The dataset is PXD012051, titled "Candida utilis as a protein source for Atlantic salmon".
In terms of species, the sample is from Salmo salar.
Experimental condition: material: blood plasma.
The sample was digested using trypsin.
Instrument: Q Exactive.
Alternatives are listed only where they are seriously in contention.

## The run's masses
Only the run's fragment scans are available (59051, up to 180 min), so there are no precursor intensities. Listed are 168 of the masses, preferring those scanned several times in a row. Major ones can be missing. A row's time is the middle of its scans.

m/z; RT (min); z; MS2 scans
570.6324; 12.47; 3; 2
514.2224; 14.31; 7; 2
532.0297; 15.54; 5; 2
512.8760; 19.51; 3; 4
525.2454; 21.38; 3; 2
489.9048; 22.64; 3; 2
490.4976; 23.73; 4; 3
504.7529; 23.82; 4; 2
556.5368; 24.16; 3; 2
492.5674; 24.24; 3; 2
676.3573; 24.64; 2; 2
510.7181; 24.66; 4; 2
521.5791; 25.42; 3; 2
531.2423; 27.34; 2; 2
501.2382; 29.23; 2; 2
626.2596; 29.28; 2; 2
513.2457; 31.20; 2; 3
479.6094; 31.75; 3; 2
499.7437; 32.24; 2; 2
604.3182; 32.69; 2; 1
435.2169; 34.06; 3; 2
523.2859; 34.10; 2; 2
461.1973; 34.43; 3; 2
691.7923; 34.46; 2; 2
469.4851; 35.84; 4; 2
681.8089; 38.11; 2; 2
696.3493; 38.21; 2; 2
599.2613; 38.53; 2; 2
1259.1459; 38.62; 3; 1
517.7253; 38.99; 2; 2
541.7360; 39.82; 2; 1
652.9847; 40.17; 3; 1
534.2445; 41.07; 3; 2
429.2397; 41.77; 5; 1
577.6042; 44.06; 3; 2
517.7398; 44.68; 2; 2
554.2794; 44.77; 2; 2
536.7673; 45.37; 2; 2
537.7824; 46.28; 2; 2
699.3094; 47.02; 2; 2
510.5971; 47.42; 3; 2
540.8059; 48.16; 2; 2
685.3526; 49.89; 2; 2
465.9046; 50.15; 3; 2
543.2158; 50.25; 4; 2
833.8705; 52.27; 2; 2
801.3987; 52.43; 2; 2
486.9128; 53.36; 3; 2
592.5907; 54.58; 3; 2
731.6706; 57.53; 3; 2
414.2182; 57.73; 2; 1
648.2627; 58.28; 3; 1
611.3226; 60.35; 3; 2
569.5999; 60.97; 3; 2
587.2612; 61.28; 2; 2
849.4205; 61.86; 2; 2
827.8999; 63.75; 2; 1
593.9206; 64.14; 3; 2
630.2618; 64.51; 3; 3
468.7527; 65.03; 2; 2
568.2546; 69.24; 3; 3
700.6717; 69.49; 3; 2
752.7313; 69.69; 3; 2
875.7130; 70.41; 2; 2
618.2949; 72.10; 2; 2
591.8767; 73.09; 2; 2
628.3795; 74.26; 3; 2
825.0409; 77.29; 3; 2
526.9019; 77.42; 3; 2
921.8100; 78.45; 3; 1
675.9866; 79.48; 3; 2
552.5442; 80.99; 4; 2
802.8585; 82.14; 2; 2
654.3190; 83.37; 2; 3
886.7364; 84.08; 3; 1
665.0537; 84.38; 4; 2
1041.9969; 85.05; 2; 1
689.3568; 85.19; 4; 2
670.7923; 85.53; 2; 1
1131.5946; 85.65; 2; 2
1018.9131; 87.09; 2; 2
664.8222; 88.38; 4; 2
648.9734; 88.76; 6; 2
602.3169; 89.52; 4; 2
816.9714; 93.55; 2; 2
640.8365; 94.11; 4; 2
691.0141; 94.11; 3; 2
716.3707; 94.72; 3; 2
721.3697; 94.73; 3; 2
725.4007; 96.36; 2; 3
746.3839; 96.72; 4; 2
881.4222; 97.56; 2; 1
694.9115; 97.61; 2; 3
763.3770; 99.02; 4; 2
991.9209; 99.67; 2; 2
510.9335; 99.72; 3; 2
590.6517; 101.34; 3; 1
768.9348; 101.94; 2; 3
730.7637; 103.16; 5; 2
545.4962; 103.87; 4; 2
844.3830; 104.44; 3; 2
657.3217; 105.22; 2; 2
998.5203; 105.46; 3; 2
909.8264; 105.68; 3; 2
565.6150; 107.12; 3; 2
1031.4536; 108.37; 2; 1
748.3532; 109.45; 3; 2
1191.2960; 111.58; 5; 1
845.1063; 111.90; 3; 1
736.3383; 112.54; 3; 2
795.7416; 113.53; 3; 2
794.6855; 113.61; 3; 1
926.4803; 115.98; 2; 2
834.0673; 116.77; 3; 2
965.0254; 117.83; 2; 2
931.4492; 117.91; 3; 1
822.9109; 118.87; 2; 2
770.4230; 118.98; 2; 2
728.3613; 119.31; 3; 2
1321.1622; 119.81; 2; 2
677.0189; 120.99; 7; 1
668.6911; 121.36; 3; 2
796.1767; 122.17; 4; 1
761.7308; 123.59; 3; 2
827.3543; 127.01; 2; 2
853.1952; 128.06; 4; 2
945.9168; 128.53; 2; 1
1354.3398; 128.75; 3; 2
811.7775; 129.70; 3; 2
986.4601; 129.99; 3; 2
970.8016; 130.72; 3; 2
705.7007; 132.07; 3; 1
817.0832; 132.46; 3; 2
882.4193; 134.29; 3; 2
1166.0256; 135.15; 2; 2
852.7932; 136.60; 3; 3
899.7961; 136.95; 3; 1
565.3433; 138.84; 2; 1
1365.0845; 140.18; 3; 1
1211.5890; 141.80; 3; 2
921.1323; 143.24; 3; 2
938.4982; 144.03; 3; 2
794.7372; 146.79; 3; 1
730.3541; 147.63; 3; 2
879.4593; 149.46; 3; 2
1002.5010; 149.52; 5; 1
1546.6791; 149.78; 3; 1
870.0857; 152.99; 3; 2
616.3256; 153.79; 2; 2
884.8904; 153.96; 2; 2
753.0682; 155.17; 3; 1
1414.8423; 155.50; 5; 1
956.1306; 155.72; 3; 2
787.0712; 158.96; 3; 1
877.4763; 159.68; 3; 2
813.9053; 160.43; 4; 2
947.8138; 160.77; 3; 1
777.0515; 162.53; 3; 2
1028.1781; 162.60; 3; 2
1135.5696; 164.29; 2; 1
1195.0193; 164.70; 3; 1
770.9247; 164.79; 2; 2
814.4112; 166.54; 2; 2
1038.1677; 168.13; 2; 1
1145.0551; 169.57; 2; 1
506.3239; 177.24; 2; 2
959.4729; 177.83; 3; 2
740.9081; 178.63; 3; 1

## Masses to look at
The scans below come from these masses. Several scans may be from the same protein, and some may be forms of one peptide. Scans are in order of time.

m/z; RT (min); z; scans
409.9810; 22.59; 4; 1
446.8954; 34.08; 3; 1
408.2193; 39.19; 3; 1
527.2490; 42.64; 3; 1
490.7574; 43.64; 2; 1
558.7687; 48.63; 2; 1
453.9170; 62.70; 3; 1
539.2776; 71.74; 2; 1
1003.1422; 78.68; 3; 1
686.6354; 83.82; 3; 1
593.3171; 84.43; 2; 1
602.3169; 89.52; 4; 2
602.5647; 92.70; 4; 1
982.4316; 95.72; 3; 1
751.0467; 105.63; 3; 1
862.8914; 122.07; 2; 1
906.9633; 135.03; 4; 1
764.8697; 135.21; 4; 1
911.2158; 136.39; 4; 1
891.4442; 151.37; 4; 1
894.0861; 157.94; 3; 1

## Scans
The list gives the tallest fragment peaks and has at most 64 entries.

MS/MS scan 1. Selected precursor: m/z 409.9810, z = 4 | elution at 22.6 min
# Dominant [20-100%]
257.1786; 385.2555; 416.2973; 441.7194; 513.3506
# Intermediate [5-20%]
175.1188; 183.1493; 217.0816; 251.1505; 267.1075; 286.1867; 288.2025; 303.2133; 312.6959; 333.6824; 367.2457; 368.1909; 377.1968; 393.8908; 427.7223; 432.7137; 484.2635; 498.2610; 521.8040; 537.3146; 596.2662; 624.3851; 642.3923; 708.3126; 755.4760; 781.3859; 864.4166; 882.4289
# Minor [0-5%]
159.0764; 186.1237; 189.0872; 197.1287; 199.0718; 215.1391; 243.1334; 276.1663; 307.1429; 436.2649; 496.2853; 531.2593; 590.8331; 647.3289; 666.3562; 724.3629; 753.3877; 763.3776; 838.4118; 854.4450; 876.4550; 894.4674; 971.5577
Putative peptide: TGKLHESELEPIRK
Chance of being right: 0.99
Ions assigned:
b2: 159.0764
int. GK: 186.1237
int. ES-CO: 189.0872
int. ES-H2O: 199.0718
int. EL-CO: 215.1391
int. ES: 217.0816
int. EL: 243.1334
int. LH: 251.1505
y4²⁺: 257.1786
int. HE: 267.1075
y2-NH3: 286.1867
y2: 303.2133
y5-H2O²⁺: 312.6959
b6²⁺: 333.6824
int. PIR: 367.2457
b7-H2O²⁺: 368.1909
b7²⁺: 377.1968
y3: 416.2973
b8-H2O²⁺: 432.7137
int. GKLH: 436.2649
b8²⁺: 441.7194
int. EPIR: 496.2853
b9²⁺: 498.2610
y4: 513.3506
b5: 537.3146
y5-H2O: 624.3851
y5: 642.3923
b6: 666.3562
b7: 753.3877
y6: 755.4760
b8-H2O: 864.4166
b8: 882.4289
y8: 971.5577

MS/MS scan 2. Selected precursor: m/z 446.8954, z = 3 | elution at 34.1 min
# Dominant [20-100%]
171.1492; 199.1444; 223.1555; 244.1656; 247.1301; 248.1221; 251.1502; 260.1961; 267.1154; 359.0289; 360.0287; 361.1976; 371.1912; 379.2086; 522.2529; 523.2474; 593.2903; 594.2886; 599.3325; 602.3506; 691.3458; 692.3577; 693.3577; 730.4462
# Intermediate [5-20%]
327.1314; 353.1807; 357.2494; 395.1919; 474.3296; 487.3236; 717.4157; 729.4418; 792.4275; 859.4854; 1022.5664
Putative peptide: GQMYEKDVQIK
Chance of being right: 0.99
Ions assigned:
y4²⁺: 244.1656
y2: 260.1961
y4: 487.3236
y5: 602.3506
y6: 730.4462
y7: 859.4854

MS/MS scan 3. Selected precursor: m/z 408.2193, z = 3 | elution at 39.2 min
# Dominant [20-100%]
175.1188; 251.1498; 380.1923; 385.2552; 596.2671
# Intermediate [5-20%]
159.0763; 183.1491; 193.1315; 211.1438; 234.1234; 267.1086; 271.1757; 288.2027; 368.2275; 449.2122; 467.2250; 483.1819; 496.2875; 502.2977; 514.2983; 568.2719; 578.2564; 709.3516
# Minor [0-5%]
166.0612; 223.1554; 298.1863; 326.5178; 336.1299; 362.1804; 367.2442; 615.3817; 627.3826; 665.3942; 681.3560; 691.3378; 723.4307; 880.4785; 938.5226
Putative peptide: LHESELEPIR
Chance of being right: 0.99
Ions assigned:
y1: 175.1188
int. PI-CO: 183.1491
y3²⁺: 193.1315
int. PI: 211.1438
a2: 223.1554
b2: 251.1498
int. HE: 267.1086
y2-NH3: 271.1757
y2: 288.2027
b3-H2O: 362.1804
y3-H2O: 367.2442
y3-NH3: 368.2275
b3: 380.1923
y3: 385.2552
b4-H2O: 449.2122
b4: 467.2250
int. HESE: 483.1819
y4-H2O: 496.2875
y4: 514.2983
a5: 568.2719
b5-H2O: 578.2564
b5: 596.2671
y5: 627.3826
a6: 681.3560
b6-H2O: 691.3378
b6: 709.3516

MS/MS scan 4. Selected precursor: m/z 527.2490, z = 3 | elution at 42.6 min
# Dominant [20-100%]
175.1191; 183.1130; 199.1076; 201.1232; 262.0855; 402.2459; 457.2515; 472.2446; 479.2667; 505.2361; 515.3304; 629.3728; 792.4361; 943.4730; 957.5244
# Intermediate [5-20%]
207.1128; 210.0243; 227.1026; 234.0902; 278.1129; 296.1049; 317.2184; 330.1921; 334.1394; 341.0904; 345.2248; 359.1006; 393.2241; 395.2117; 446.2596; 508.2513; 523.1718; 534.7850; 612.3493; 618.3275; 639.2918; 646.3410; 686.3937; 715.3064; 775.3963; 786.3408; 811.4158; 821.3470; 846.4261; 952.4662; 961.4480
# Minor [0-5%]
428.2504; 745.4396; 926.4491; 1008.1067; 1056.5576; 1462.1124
Putative peptide: ESC[+57.0215]IKDAEEAEGIK via the M+1 peak
Chance of being right: 0.90
Ions assigned:
y3: 317.2184
b3-H2O: 359.1006
y4-H2O: 428.2504
y4: 446.2596
y6: 646.3410
b6-H2O: 715.3064
b7-H2O: 786.3408
y8: 846.4261
y9: 961.4480

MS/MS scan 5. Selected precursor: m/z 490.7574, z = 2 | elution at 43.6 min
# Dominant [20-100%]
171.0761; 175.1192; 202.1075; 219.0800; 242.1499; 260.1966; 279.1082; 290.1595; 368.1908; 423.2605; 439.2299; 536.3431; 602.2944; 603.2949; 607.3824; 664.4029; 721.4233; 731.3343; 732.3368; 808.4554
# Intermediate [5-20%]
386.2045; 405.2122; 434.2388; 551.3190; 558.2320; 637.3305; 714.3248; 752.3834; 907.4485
Putative peptide: GDSGGALYLK
Chance of being right: 0.99
Ions assigned:
int. GAL: 242.1499
y2: 260.1966
int. GALY: 405.2122
y3: 423.2605
y4: 536.3431
y5: 607.3824
y6: 664.4029
y7: 721.4233
y8: 808.4554

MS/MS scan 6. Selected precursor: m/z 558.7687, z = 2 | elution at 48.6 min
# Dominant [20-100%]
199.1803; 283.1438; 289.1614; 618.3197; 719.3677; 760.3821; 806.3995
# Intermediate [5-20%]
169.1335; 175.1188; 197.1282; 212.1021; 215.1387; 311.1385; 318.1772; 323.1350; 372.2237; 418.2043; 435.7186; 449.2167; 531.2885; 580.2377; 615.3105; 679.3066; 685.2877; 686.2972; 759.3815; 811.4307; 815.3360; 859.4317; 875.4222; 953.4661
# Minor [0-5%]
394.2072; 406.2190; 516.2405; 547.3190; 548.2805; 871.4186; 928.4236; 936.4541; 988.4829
Putative peptide: YFSTSLENR
Chance of being right: 0.99
Ions assigned:
y1: 175.1188
a2: 283.1438
y2: 289.1614
b2: 311.1385
y3: 418.2043
y4: 531.2885
y5: 618.3197
y6: 719.3677
y7: 806.3995
y8: 953.4661

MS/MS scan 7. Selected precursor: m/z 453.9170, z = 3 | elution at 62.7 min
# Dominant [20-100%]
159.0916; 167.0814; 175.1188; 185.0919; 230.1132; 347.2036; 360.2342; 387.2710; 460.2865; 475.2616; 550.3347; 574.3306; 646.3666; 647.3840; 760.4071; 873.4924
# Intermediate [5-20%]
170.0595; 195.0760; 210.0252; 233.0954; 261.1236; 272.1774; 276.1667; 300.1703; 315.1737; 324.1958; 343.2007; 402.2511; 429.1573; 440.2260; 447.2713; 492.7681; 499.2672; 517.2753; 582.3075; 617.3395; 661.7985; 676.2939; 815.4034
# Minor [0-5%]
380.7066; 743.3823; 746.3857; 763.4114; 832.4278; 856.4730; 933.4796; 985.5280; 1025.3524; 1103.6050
Putative peptide: SGLTQLWVN[+0.9840]GKR
Chance of being right: 0.99
Ions assigned:
Imm-W: 159.0916
y1: 175.1188
y3: 360.2342
y6²⁺: 380.7066
y4: 475.2616
y8-NH3²⁺: 492.7681
y5: 574.3306
y6-NH3: 743.3823
y6: 760.4071
y7-NH3: 856.4730
y7: 873.4924

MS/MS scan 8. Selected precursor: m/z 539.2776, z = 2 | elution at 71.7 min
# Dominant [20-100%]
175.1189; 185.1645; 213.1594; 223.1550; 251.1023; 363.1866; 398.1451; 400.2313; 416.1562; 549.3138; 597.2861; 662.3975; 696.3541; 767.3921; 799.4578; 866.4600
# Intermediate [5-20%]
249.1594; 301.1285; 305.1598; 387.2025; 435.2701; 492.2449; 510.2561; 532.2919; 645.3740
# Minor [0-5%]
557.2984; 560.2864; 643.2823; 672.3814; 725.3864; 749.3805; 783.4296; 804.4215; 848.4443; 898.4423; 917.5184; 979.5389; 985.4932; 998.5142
Putative peptide: DYHINLFR
Chance of being right: 0.99
Ions assigned:
y1: 175.1189
a2: 251.1023
int. YH: 301.1285
y2-NH3: 305.1598
b3-H2O: 398.1451
y6²⁺: 400.2313
b3: 416.1562
y3: 435.2701
y4-NH3: 532.2919
y4: 549.3138
b5: 643.2823
y5-NH3: 645.3740
y5: 662.3975
y6: 799.4578
Further peaks fit a co-eluting peptide: VIVAVSFSEK (2+), giving b2 213.1594, y3 363.1866, y4 510.2561, y5 597.2861, y6 696.3541, y7 767.3921, y8 866.4600, y9 979.5389

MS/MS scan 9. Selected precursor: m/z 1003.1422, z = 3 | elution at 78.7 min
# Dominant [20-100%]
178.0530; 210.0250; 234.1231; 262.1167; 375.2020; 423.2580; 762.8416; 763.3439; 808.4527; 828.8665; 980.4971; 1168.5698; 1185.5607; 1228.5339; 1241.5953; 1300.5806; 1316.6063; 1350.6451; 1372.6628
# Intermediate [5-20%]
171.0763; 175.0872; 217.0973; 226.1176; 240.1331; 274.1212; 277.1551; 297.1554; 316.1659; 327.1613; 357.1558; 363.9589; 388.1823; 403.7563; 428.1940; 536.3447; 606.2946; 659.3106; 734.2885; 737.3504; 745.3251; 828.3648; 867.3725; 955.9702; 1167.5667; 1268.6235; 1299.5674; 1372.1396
Putative peptide: NFLC[+57.0215]TGGTEDKVEDVAC[+57.0215]KGDSGGALYLK via the M+3 peak
Chance of being right: 0.90
Ions assigned:
a2: 234.1231
b2: 262.1167
b3: 375.2020
int. KGDS: 388.1823
y3: 423.2580
y4: 536.3447
y8: 808.4527
y10: 980.4971
y12: 1268.6235
y26²⁺: 1372.1396

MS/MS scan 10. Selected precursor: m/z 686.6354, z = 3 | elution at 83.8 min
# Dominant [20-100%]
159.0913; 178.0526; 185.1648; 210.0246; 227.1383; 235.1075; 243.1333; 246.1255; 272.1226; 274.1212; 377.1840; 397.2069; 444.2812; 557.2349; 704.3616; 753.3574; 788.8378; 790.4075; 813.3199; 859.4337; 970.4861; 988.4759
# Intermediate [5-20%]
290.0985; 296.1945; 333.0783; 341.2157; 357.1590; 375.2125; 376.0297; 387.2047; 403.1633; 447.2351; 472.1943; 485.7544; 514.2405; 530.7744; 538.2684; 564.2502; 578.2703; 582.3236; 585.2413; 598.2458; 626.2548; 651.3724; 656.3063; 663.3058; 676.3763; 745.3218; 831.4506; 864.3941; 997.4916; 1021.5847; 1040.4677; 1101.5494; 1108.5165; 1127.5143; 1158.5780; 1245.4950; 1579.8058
Putative peptide: IC[+57.0215]LEGGDWSGTEPVC[+57.0215]YSK
Chance of being right: 0.99
Ions assigned:
Imm-W: 159.0913
a2: 246.1255
b2: 274.1212
int. PVC[+57.0215]: 357.1590
y6²⁺: 377.1840
b3: 387.2047
y3: 397.2069
int. C[+57.0215]LE: 403.1633
y4: 557.2349
y10²⁺: 564.2502
y5: 656.3063
b7: 745.3218
y6: 753.3574
y7-H2O: 864.3941
y9: 1040.4677

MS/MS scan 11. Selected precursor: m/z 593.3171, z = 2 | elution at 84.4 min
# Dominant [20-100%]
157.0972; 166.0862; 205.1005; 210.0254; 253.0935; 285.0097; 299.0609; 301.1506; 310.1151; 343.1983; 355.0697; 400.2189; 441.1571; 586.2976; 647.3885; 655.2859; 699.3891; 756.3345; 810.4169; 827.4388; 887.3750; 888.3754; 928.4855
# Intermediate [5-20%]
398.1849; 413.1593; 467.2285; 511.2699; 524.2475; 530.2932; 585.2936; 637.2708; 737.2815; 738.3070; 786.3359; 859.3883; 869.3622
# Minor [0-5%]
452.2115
Relative to scan 7, this peptide measures about 174.11 Da lighter. Shifted by that mass: that scan's y4 to 301.1506 (y3 here), y5 to 400.2189 (y4 here), y6 to 586.2976 (y5 here).
Putative peptide: SGLTQLWVN[-17.0265]GK
Chance of being right: 0.75
Ions assigned:
y3: 301.1506
int. LTQ: 343.1983
y4: 400.2189
y5: 586.2976
y7-NH3: 810.4169
y7: 827.4388
y8: 928.4855

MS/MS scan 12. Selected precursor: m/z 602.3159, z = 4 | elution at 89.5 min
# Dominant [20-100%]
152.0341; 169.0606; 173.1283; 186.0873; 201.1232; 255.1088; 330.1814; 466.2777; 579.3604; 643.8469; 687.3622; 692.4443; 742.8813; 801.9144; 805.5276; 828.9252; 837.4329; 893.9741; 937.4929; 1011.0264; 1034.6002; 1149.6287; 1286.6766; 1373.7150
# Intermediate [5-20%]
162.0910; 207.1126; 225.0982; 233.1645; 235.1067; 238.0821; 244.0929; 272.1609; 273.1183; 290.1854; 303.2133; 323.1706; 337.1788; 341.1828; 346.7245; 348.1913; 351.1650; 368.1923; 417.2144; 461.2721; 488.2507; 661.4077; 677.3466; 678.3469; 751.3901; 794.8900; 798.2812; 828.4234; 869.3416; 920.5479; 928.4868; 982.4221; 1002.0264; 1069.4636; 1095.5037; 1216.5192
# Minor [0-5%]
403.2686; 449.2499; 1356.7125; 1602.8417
Putative peptide: GQSLFSLATQSHDNDLLLYKR
Chance of being right: 0.99
Ions assigned:
b2-NH3: 169.0606
int. SL-CO: 173.1283
b2: 186.0873
int. SL: 201.1232
int. FS-CO: 207.1126
int. SH: 225.0982
int. FS: 235.1067
b3-H2O: 255.1088
int. SLA: 272.1609
b3: 273.1183
y4²⁺: 290.1854
y2: 303.2133
int. SLF-H2O: 330.1814
y5²⁺: 346.7245
int. SLF: 348.1913
b4-H2O: 368.1923
y6²⁺: 403.2686
y3-NH3: 449.2499
int. LFSL: 461.2721
y3: 466.2777
y4: 579.3604
y10²⁺: 643.8469
y11²⁺: 687.3622
y5: 692.4443
y12-NH3²⁺: 742.8813
y12²⁺: 751.3901
y13²⁺: 801.9144
y6: 805.5276
y14-H2O²⁺: 828.4234
y14-NH3²⁺: 828.9252
y14²⁺: 837.4329
y15²⁺: 893.9741
y7: 920.5479
y16-H2O²⁺: 928.4868
y16²⁺: 937.4929
y17-H2O²⁺: 1002.0264
y17²⁺: 1011.0264
y8: 1034.6002
y9: 1149.6287
y10: 1286.6766
y11: 1373.7150

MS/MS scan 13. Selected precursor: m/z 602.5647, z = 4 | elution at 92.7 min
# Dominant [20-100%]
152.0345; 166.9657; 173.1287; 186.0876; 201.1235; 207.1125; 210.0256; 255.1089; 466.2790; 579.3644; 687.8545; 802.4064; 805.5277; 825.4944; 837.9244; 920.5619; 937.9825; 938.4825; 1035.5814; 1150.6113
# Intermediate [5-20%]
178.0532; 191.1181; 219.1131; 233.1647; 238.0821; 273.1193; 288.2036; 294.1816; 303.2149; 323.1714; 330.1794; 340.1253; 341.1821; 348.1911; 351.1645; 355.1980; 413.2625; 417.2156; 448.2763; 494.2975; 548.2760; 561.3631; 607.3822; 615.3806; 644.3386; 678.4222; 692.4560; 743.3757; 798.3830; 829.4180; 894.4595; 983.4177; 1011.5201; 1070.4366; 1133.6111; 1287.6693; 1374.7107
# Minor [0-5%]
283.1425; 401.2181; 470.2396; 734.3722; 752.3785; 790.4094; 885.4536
Relative to scan 12, this peptide measures about 1.00 Da heavier. Recurring here: that scan's b2, b3, y2, y3, y4, y5, y6 and y7. Moved by the same mass, divided by the ion's charge: that scan's y8 to 1035.5814, y9 to 1150.6113, y10 to 1287.6693, y10²⁺ to 644.3386, y11 to 1374.7107.
Putative peptide: GQSLFSLATQSHDN[+0.9840]DLLLYKR
Chance of being right: 0.99
Ions assigned:
int. SL-CO: 173.1287
b2: 186.0876
int. SL: 201.1235
b3-H2O: 255.1089
b3: 273.1193
y2: 303.2149
int. SLF-H2O: 330.1794
int. SHD: 340.1253
int. SLF: 348.1911
y3: 466.2790
y4: 579.3644
y10²⁺: 644.3386
y11²⁺: 687.8545
y5: 692.4560
y12-NH3²⁺: 743.3757
y13²⁺: 802.4064
y6: 805.5277
y14-NH3²⁺: 829.4180
y14²⁺: 837.9244
y15-H2O²⁺: 885.4536
y15²⁺: 894.4595
y7: 920.5619
y16²⁺: 937.9825
y16²⁺ M+1: 938.4825
y17²⁺: 1011.5201
y8: 1035.5814
y9: 1150.6113
y10: 1287.6693
y11: 1374.7107

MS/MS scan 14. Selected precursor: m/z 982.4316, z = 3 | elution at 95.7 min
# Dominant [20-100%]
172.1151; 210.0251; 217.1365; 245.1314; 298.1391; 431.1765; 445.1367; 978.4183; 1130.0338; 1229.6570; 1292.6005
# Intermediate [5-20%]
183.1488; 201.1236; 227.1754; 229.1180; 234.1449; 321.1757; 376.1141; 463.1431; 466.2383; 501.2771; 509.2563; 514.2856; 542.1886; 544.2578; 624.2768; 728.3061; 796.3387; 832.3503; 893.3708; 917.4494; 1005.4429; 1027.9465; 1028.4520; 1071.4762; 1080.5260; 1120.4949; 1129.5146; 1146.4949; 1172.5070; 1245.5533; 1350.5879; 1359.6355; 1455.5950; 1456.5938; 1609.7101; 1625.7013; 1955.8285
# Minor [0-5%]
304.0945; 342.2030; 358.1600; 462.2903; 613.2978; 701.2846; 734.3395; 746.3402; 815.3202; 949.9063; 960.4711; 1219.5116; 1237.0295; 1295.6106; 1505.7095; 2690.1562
Putative peptide: MIIDESN[+0.9840]SVGLC[+57.0215]GLSWDRDGDDSTSSK
Chance of being right: 0.90
Ions assigned:
a2: 217.1365
y2: 234.1449
b2: 245.1314
y3: 321.1757
int. IID: 342.2030
int. IDE: 358.1600
y5: 509.2563
y6: 624.2768
y13²⁺: 728.3061
y8: 796.3387
y16²⁺: 893.3708
y17²⁺: 949.9063
y18²⁺: 978.4183
y19²⁺: 1027.9465
y19²⁺ M+1: 1028.4520
y20²⁺: 1071.4762
y21-NH3²⁺: 1120.4949
y22²⁺: 1172.5070
y23²⁺: 1237.0295
y13: 1455.5950
y13 M+1: 1456.5938
y15: 1625.7013
y18: 1955.8285

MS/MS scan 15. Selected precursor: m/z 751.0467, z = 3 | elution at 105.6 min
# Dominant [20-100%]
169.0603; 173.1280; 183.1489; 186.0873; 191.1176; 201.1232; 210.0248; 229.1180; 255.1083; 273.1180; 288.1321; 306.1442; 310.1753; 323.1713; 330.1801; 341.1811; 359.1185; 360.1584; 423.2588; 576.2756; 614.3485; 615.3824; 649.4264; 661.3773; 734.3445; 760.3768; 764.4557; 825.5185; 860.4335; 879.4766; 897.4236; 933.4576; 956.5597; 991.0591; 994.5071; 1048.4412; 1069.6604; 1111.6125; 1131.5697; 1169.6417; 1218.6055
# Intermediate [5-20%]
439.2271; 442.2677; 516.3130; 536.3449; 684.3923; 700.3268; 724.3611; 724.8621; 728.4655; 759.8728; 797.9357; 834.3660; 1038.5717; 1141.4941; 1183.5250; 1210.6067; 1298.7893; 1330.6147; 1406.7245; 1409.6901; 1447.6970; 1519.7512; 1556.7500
Compared with scan 13, the neutral mass is about 156.11 Da lighter. Shared peaks include that scan's b2 and b3. Shifted by that mass: that scan's y3 to 310.1753 (y2 here), y4 to 423.2588 (y3 here), y5 to 536.3449 (y4 here), y6 to 649.4264 (y5 here), y7 to 764.4557 (y6 here).
Putative peptide: GQSLFSLATQSHDN[+0.9840]DLLLYK
Chance of being right: 0.99
Ions assigned:
b2-NH3: 169.0603
b2: 186.0873
b3-H2O: 255.1083
b3: 273.1180
y2: 310.1753
y3: 423.2588
y4: 536.3449
y5: 649.4264
y12²⁺: 724.3611
y12²⁺ M+1: 724.8621
y13²⁺: 759.8728
y13²⁺ M+1: 760.3768
y6: 764.4557
y7: 879.4766
y16²⁺: 933.4576
y8: 994.5071
y9: 1131.5697
y10: 1218.6055
y12: 1447.6970

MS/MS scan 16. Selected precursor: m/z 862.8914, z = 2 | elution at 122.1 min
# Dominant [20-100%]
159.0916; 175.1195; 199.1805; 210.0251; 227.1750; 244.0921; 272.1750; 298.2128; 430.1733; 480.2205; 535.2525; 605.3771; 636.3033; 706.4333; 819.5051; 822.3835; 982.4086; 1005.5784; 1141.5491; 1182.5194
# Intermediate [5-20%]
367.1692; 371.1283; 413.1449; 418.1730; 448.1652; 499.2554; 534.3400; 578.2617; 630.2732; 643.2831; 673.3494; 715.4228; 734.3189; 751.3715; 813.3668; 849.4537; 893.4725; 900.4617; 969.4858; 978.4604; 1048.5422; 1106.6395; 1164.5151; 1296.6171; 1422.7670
Putative peptide: NEWISIC[+57.0215]WTWDSK
Chance of being right: 0.99
Ions assigned:
Imm-W: 159.0916
b2: 244.0921
b3-NH3: 413.1449
b3: 430.1733
int. C[+57.0215]WT: 448.1652
y4: 535.2525
y5: 636.3033
y6: 822.3835
y7: 982.4086
y9-H2O: 1164.5151
y9: 1182.5194

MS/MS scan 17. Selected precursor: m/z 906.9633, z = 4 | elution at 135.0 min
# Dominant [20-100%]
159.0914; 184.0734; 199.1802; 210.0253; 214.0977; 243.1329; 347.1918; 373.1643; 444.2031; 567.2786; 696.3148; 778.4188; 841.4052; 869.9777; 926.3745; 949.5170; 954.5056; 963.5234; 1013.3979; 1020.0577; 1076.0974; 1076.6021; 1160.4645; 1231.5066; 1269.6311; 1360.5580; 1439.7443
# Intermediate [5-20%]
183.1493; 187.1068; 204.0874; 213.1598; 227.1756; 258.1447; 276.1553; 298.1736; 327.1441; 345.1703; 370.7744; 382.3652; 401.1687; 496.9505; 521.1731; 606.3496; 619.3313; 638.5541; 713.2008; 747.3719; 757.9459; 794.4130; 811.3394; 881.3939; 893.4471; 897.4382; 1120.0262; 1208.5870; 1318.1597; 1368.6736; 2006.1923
Putative peptide: LVKPLPADKFN[-17.0265]TVFGEWILIEAFSDDEGYAEK
Chance of being right: 0.30
Ions assigned:
Imm-W: 159.0914
int. IL-CO: 199.1802
b2: 213.1598
int. IL: 227.1756
int. IE: 243.1329
y2-H2O: 258.1447
y2: 276.1553
y3: 347.1918
y5: 567.2786
y6: 696.3148
y7: 811.3394
y15-H2O²⁺: 841.4052
y8: 926.3745
b17-H2O²⁺: 954.5056
b17²⁺: 963.5234
y9: 1013.3979
b18²⁺: 1020.0577
b19²⁺: 1076.6021
y10: 1160.4645
y11: 1231.5066
y12: 1360.5580

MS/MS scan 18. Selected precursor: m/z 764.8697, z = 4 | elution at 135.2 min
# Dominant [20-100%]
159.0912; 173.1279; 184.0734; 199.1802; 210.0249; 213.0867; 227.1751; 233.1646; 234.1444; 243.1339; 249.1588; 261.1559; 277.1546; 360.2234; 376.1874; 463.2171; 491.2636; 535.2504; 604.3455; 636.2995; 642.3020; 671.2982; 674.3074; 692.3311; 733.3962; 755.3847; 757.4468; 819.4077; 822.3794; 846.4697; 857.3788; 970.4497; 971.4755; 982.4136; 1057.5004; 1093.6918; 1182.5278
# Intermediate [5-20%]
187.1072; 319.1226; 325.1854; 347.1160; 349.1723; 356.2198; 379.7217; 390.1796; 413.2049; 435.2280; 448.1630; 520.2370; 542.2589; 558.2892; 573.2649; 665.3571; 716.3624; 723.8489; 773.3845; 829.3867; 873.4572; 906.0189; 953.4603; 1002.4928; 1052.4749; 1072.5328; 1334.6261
Putative peptide: GASLDFISLPDSKNEWISIC[+57.0215]WTWDSK via the M+1 peak
Chance of being right: 0.90
Ions assigned:
Imm-W: 159.0912
y2: 234.1444
y3: 349.1723
int. LDF: 376.1874
int. SLPD: 413.2049
int. C[+57.0215]WT: 448.1630
int. SLDF: 463.2171
y4: 535.2504
int. PDSKN: 542.2589
b6-H2O: 573.2649
y5: 636.2995
int. PDSKNE: 671.2982
b8-H2O: 773.3845
y6: 822.3794
y15²⁺: 970.4497
y7: 982.4136
y9: 1182.5278

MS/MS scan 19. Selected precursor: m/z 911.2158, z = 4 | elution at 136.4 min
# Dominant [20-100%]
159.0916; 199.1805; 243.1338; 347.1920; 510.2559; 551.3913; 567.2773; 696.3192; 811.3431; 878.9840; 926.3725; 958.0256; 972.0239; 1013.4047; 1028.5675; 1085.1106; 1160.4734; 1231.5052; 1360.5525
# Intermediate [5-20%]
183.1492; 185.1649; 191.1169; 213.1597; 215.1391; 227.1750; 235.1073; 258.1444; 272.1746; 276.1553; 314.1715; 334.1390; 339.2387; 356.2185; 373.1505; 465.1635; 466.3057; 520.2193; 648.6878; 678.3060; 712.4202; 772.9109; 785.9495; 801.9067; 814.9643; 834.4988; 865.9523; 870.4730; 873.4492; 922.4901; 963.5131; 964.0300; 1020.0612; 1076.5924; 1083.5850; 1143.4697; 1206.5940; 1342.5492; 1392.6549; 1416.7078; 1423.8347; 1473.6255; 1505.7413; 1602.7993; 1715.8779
Putative peptide: LVKPLPADKFNTVFGEWILIEAFSDDEGYAEK
Chance of being right: 0.99
Ions assigned:
Imm-W: 159.0916
a2: 185.1649
int. IL-CO: 199.1805
b2: 213.1597
int. IE-CO: 215.1391
int. IL: 227.1750
int. FS: 235.1073
int. IE: 243.1338
y2-H2O: 258.1444
y2: 276.1553
int. IEA: 314.1715
int. FGE: 334.1390
int. KPL: 339.2387
y3: 347.1920
int. LIE: 356.2185
int. GEW: 373.1505
int. FSDD: 465.1635
y4: 510.2559
int. FGEW: 520.2193
b5: 551.3913
y5: 567.2773
y6-H2O: 678.3060
y6: 696.3192
b13²⁺: 712.4202
b14²⁺: 785.9495
y7: 811.3431
b16-NH3²⁺: 870.4730
b16²⁺: 878.9840
y8: 926.3725
b17-NH3²⁺: 963.5131
b17²⁺: 972.0239
y9: 1013.4047
b18-NH3²⁺: 1020.0612
b18²⁺: 1028.5675
b19-NH3²⁺: 1076.5924
b19²⁺: 1085.1106
y10: 1160.4734
y11: 1231.5052
y12-H2O: 1342.5492
y12: 1360.5525
b13: 1423.8347
y13: 1473.6255

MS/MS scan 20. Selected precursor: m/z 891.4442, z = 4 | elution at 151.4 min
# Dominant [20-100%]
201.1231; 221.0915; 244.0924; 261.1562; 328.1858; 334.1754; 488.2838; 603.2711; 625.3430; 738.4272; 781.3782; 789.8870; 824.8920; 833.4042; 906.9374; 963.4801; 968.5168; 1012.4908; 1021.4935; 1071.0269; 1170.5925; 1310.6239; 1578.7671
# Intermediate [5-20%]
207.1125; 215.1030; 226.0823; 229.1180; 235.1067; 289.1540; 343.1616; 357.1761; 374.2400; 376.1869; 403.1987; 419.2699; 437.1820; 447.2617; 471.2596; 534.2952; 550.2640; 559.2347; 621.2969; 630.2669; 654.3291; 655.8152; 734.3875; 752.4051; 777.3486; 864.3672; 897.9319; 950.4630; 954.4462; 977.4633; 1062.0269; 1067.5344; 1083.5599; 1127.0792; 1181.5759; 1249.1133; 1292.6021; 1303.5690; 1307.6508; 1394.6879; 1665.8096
Putative peptide: YGILSFASEVNEIVDIFSPSSHSDMVLHNLNK
Chance of being right: 0.99
Ions assigned:
int. LS: 201.1231
int. SF-CO: 207.1125
int. VD: 215.1030
b2: 221.0915
int. NE-H2O: 226.0823
int. EV: 229.1180
int. SF: 235.1067
int. NE: 244.0924
y2: 261.1562
int. IVD: 328.1858
b3: 334.1754
int. EVN: 343.1616
int. NEI: 357.1761
y3: 374.2400
int. DIF: 376.1869
b4: 447.2617
y4-NH3: 471.2596
y4: 488.2838
b5: 534.2952
y5: 625.3430
y11²⁺: 654.3291
b7-H2O: 734.3875
y6: 738.4272
b7: 752.4051
y14-NH3²⁺: 781.3782
y14²⁺: 789.8870
y15-NH3²⁺: 824.8920
y15²⁺: 833.4042
y16-H2O²⁺: 897.9319
y16²⁺: 906.9374
b9-H2O: 950.4630
y17²⁺: 963.4801
y18-NH3²⁺: 1012.4908
y19-NH3²⁺: 1062.0269
b10: 1067.5344
y9: 1083.5599
y20²⁺: 1127.0792
y10: 1170.5925
b11: 1181.5759
b12-H2O: 1292.6021
y11: 1307.6508
b12: 1310.6239
y12: 1394.6879
y14: 1578.7671
y15: 1665.8096

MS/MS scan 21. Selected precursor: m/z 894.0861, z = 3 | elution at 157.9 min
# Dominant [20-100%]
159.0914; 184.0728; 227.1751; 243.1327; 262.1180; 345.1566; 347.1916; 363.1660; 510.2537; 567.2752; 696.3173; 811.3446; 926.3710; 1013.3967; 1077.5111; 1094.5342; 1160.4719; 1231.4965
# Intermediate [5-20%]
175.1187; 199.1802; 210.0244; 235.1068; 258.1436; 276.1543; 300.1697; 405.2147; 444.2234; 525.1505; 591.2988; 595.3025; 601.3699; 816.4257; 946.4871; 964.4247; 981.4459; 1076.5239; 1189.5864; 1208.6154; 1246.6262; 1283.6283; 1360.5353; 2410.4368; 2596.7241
Relative to scan 19, the neutral mass is about 961.60 Da lighter. The peaks in common include that scan's y4, y5, y6, y7, y8, y9, y10 and y11.
Putative peptide: FNTVFGEWILIEAFSDDEGYAEK
Chance of being right: 0.99
Ions assigned:
Imm-W: 159.0914
int. IL-CO: 199.1802
int. IL: 227.1751
int. FS: 235.1068
int. IE: 243.1327
y2-H2O: 258.1436
b2: 262.1180
y2: 276.1543
int. WI: 300.1697
b3-H2O: 345.1566
y3: 347.1916
b3: 363.1660
int. TVFG: 405.2147
b4-H2O: 444.2234
y4: 510.2537
y5: 567.2752
y6: 696.3173
y7: 811.3446
y8: 926.3710
b8-NH3: 964.4247
b8: 981.4459
y9: 1013.3967
b9-H2O: 1076.5239
b9: 1094.5342
y10: 1160.4719
y11: 1231.4965

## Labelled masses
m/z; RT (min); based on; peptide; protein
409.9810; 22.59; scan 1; TGKLHESELEPIRK; Saxitoxin and tetrodotoxin-binding protein 1 (A0A1S3SU51)
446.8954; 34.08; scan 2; GQMYEKDVQIK; C3/C5 convertase (A0ABM3CUK0)
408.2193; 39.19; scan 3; LHESELEPIR; Saxitoxin and tetrodotoxin-binding protein 1 (A0A1S3SU51)
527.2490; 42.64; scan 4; ESC[+57.0215]IKDAEEAEGIK via the M+1 peak; C3/C5 convertase (A0ABM3CUK0)
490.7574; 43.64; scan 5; GDSGGALYLK; C3/C5 convertase (A0ABM3CUK0)
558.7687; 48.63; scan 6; YFSTSLENR; C3/C5 convertase (A0ABM3CUK0)
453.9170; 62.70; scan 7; SGLTQLWVN[+0.9840]GKR; Pentraxin family member (P79905)
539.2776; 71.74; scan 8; DYHINLFR; C3/C5 convertase (A0ABM3CUK0)
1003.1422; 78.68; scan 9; NFLC[+57.0215]TGGTEDKVEDVAC[+57.0215]KGDSGGALYLK via the M+3 peak; C3/C5 convertase (A0ABM3CUK0)
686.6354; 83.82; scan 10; IC[+57.0215]LEGGDWSGTEPVC[+57.0215]YSK; C3/C5 convertase (A0ABM3CUK0)
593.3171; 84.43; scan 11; SGLTQLWVN[-17.0265]GK (uncertain); Pentraxin family member (P79905), if the peptide is right
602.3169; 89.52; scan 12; GQSLFSLATQSHDNDLLLYKR; Pentraxin family member (P79905)
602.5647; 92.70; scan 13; GQSLFSLATQSHDN[+0.9840]DLLLYKR; Pentraxin family member (P79905)
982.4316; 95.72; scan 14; MIIDESN[+0.9840]SVGLC[+57.0215]GLSWDRDGDDSTSSK; C3/C5 convertase (A0ABM3CUK0)
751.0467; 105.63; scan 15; GQSLFSLATQSHDN[+0.9840]DLLLYK; Pentraxin family member (P79905)
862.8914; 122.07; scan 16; NEWISIC[+57.0215]WTWDSK; Pentraxin family member (P79905)
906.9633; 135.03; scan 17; LVKPLPADKFN[-17.0265]TVFGEWILIEAFSDDEGYAEK (only a guess); Saxitoxin and tetrodotoxin-binding protein 1 (A0A1S3SU51), if the peptide is right
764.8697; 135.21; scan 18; GASLDFISLPDSKNEWISIC[+57.0215]WTWDSK via the M+1 peak; Pentraxin family member (P79905)
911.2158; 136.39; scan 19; LVKPLPADKFNTVFGEWILIEAFSDDEGYAEK; Saxitoxin and tetrodotoxin-binding protein 1 (A0A1S3SU51)
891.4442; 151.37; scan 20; YGILSFASEVNEIVDIFSPSSHSDMVLHNLNK; C3/C5 convertase (A0ABM3CUK0)
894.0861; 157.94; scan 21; FNTVFGEWILIEAFSDDEGYAEK; Saxitoxin and tetrodotoxin-binding protein 1 (A0A1S3SU51)

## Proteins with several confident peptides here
- Scans 1, 3, 19 and 21: 4 peptides of Saxitoxin and tetrodotoxin-binding protein 1 (LOC106611802, A0A1S3SU51). These scans cover residues 37-68 and 163-176 of its 207 residues. Scan 17 may belong here too.
- Scans 2, 4, 5, 6, 8, 9, 10, 14 and 20: 9 peptides of C3/C5 convertase (LOC106569366, A0ABM3CUK0). These scans cover residues 192-209, 221-229, 296-327, 453-479, 626-636, 642-655, 664-691 and 726-733 of its 758 residues.
- Scans 7, 12, 13, 15, 16 and 18: 5 peptides of Pentraxin family member (LOC100136583, P79905). These scans cover residues 70-90 and 101-138 of its 236 residues. Scan 11 may belong here too.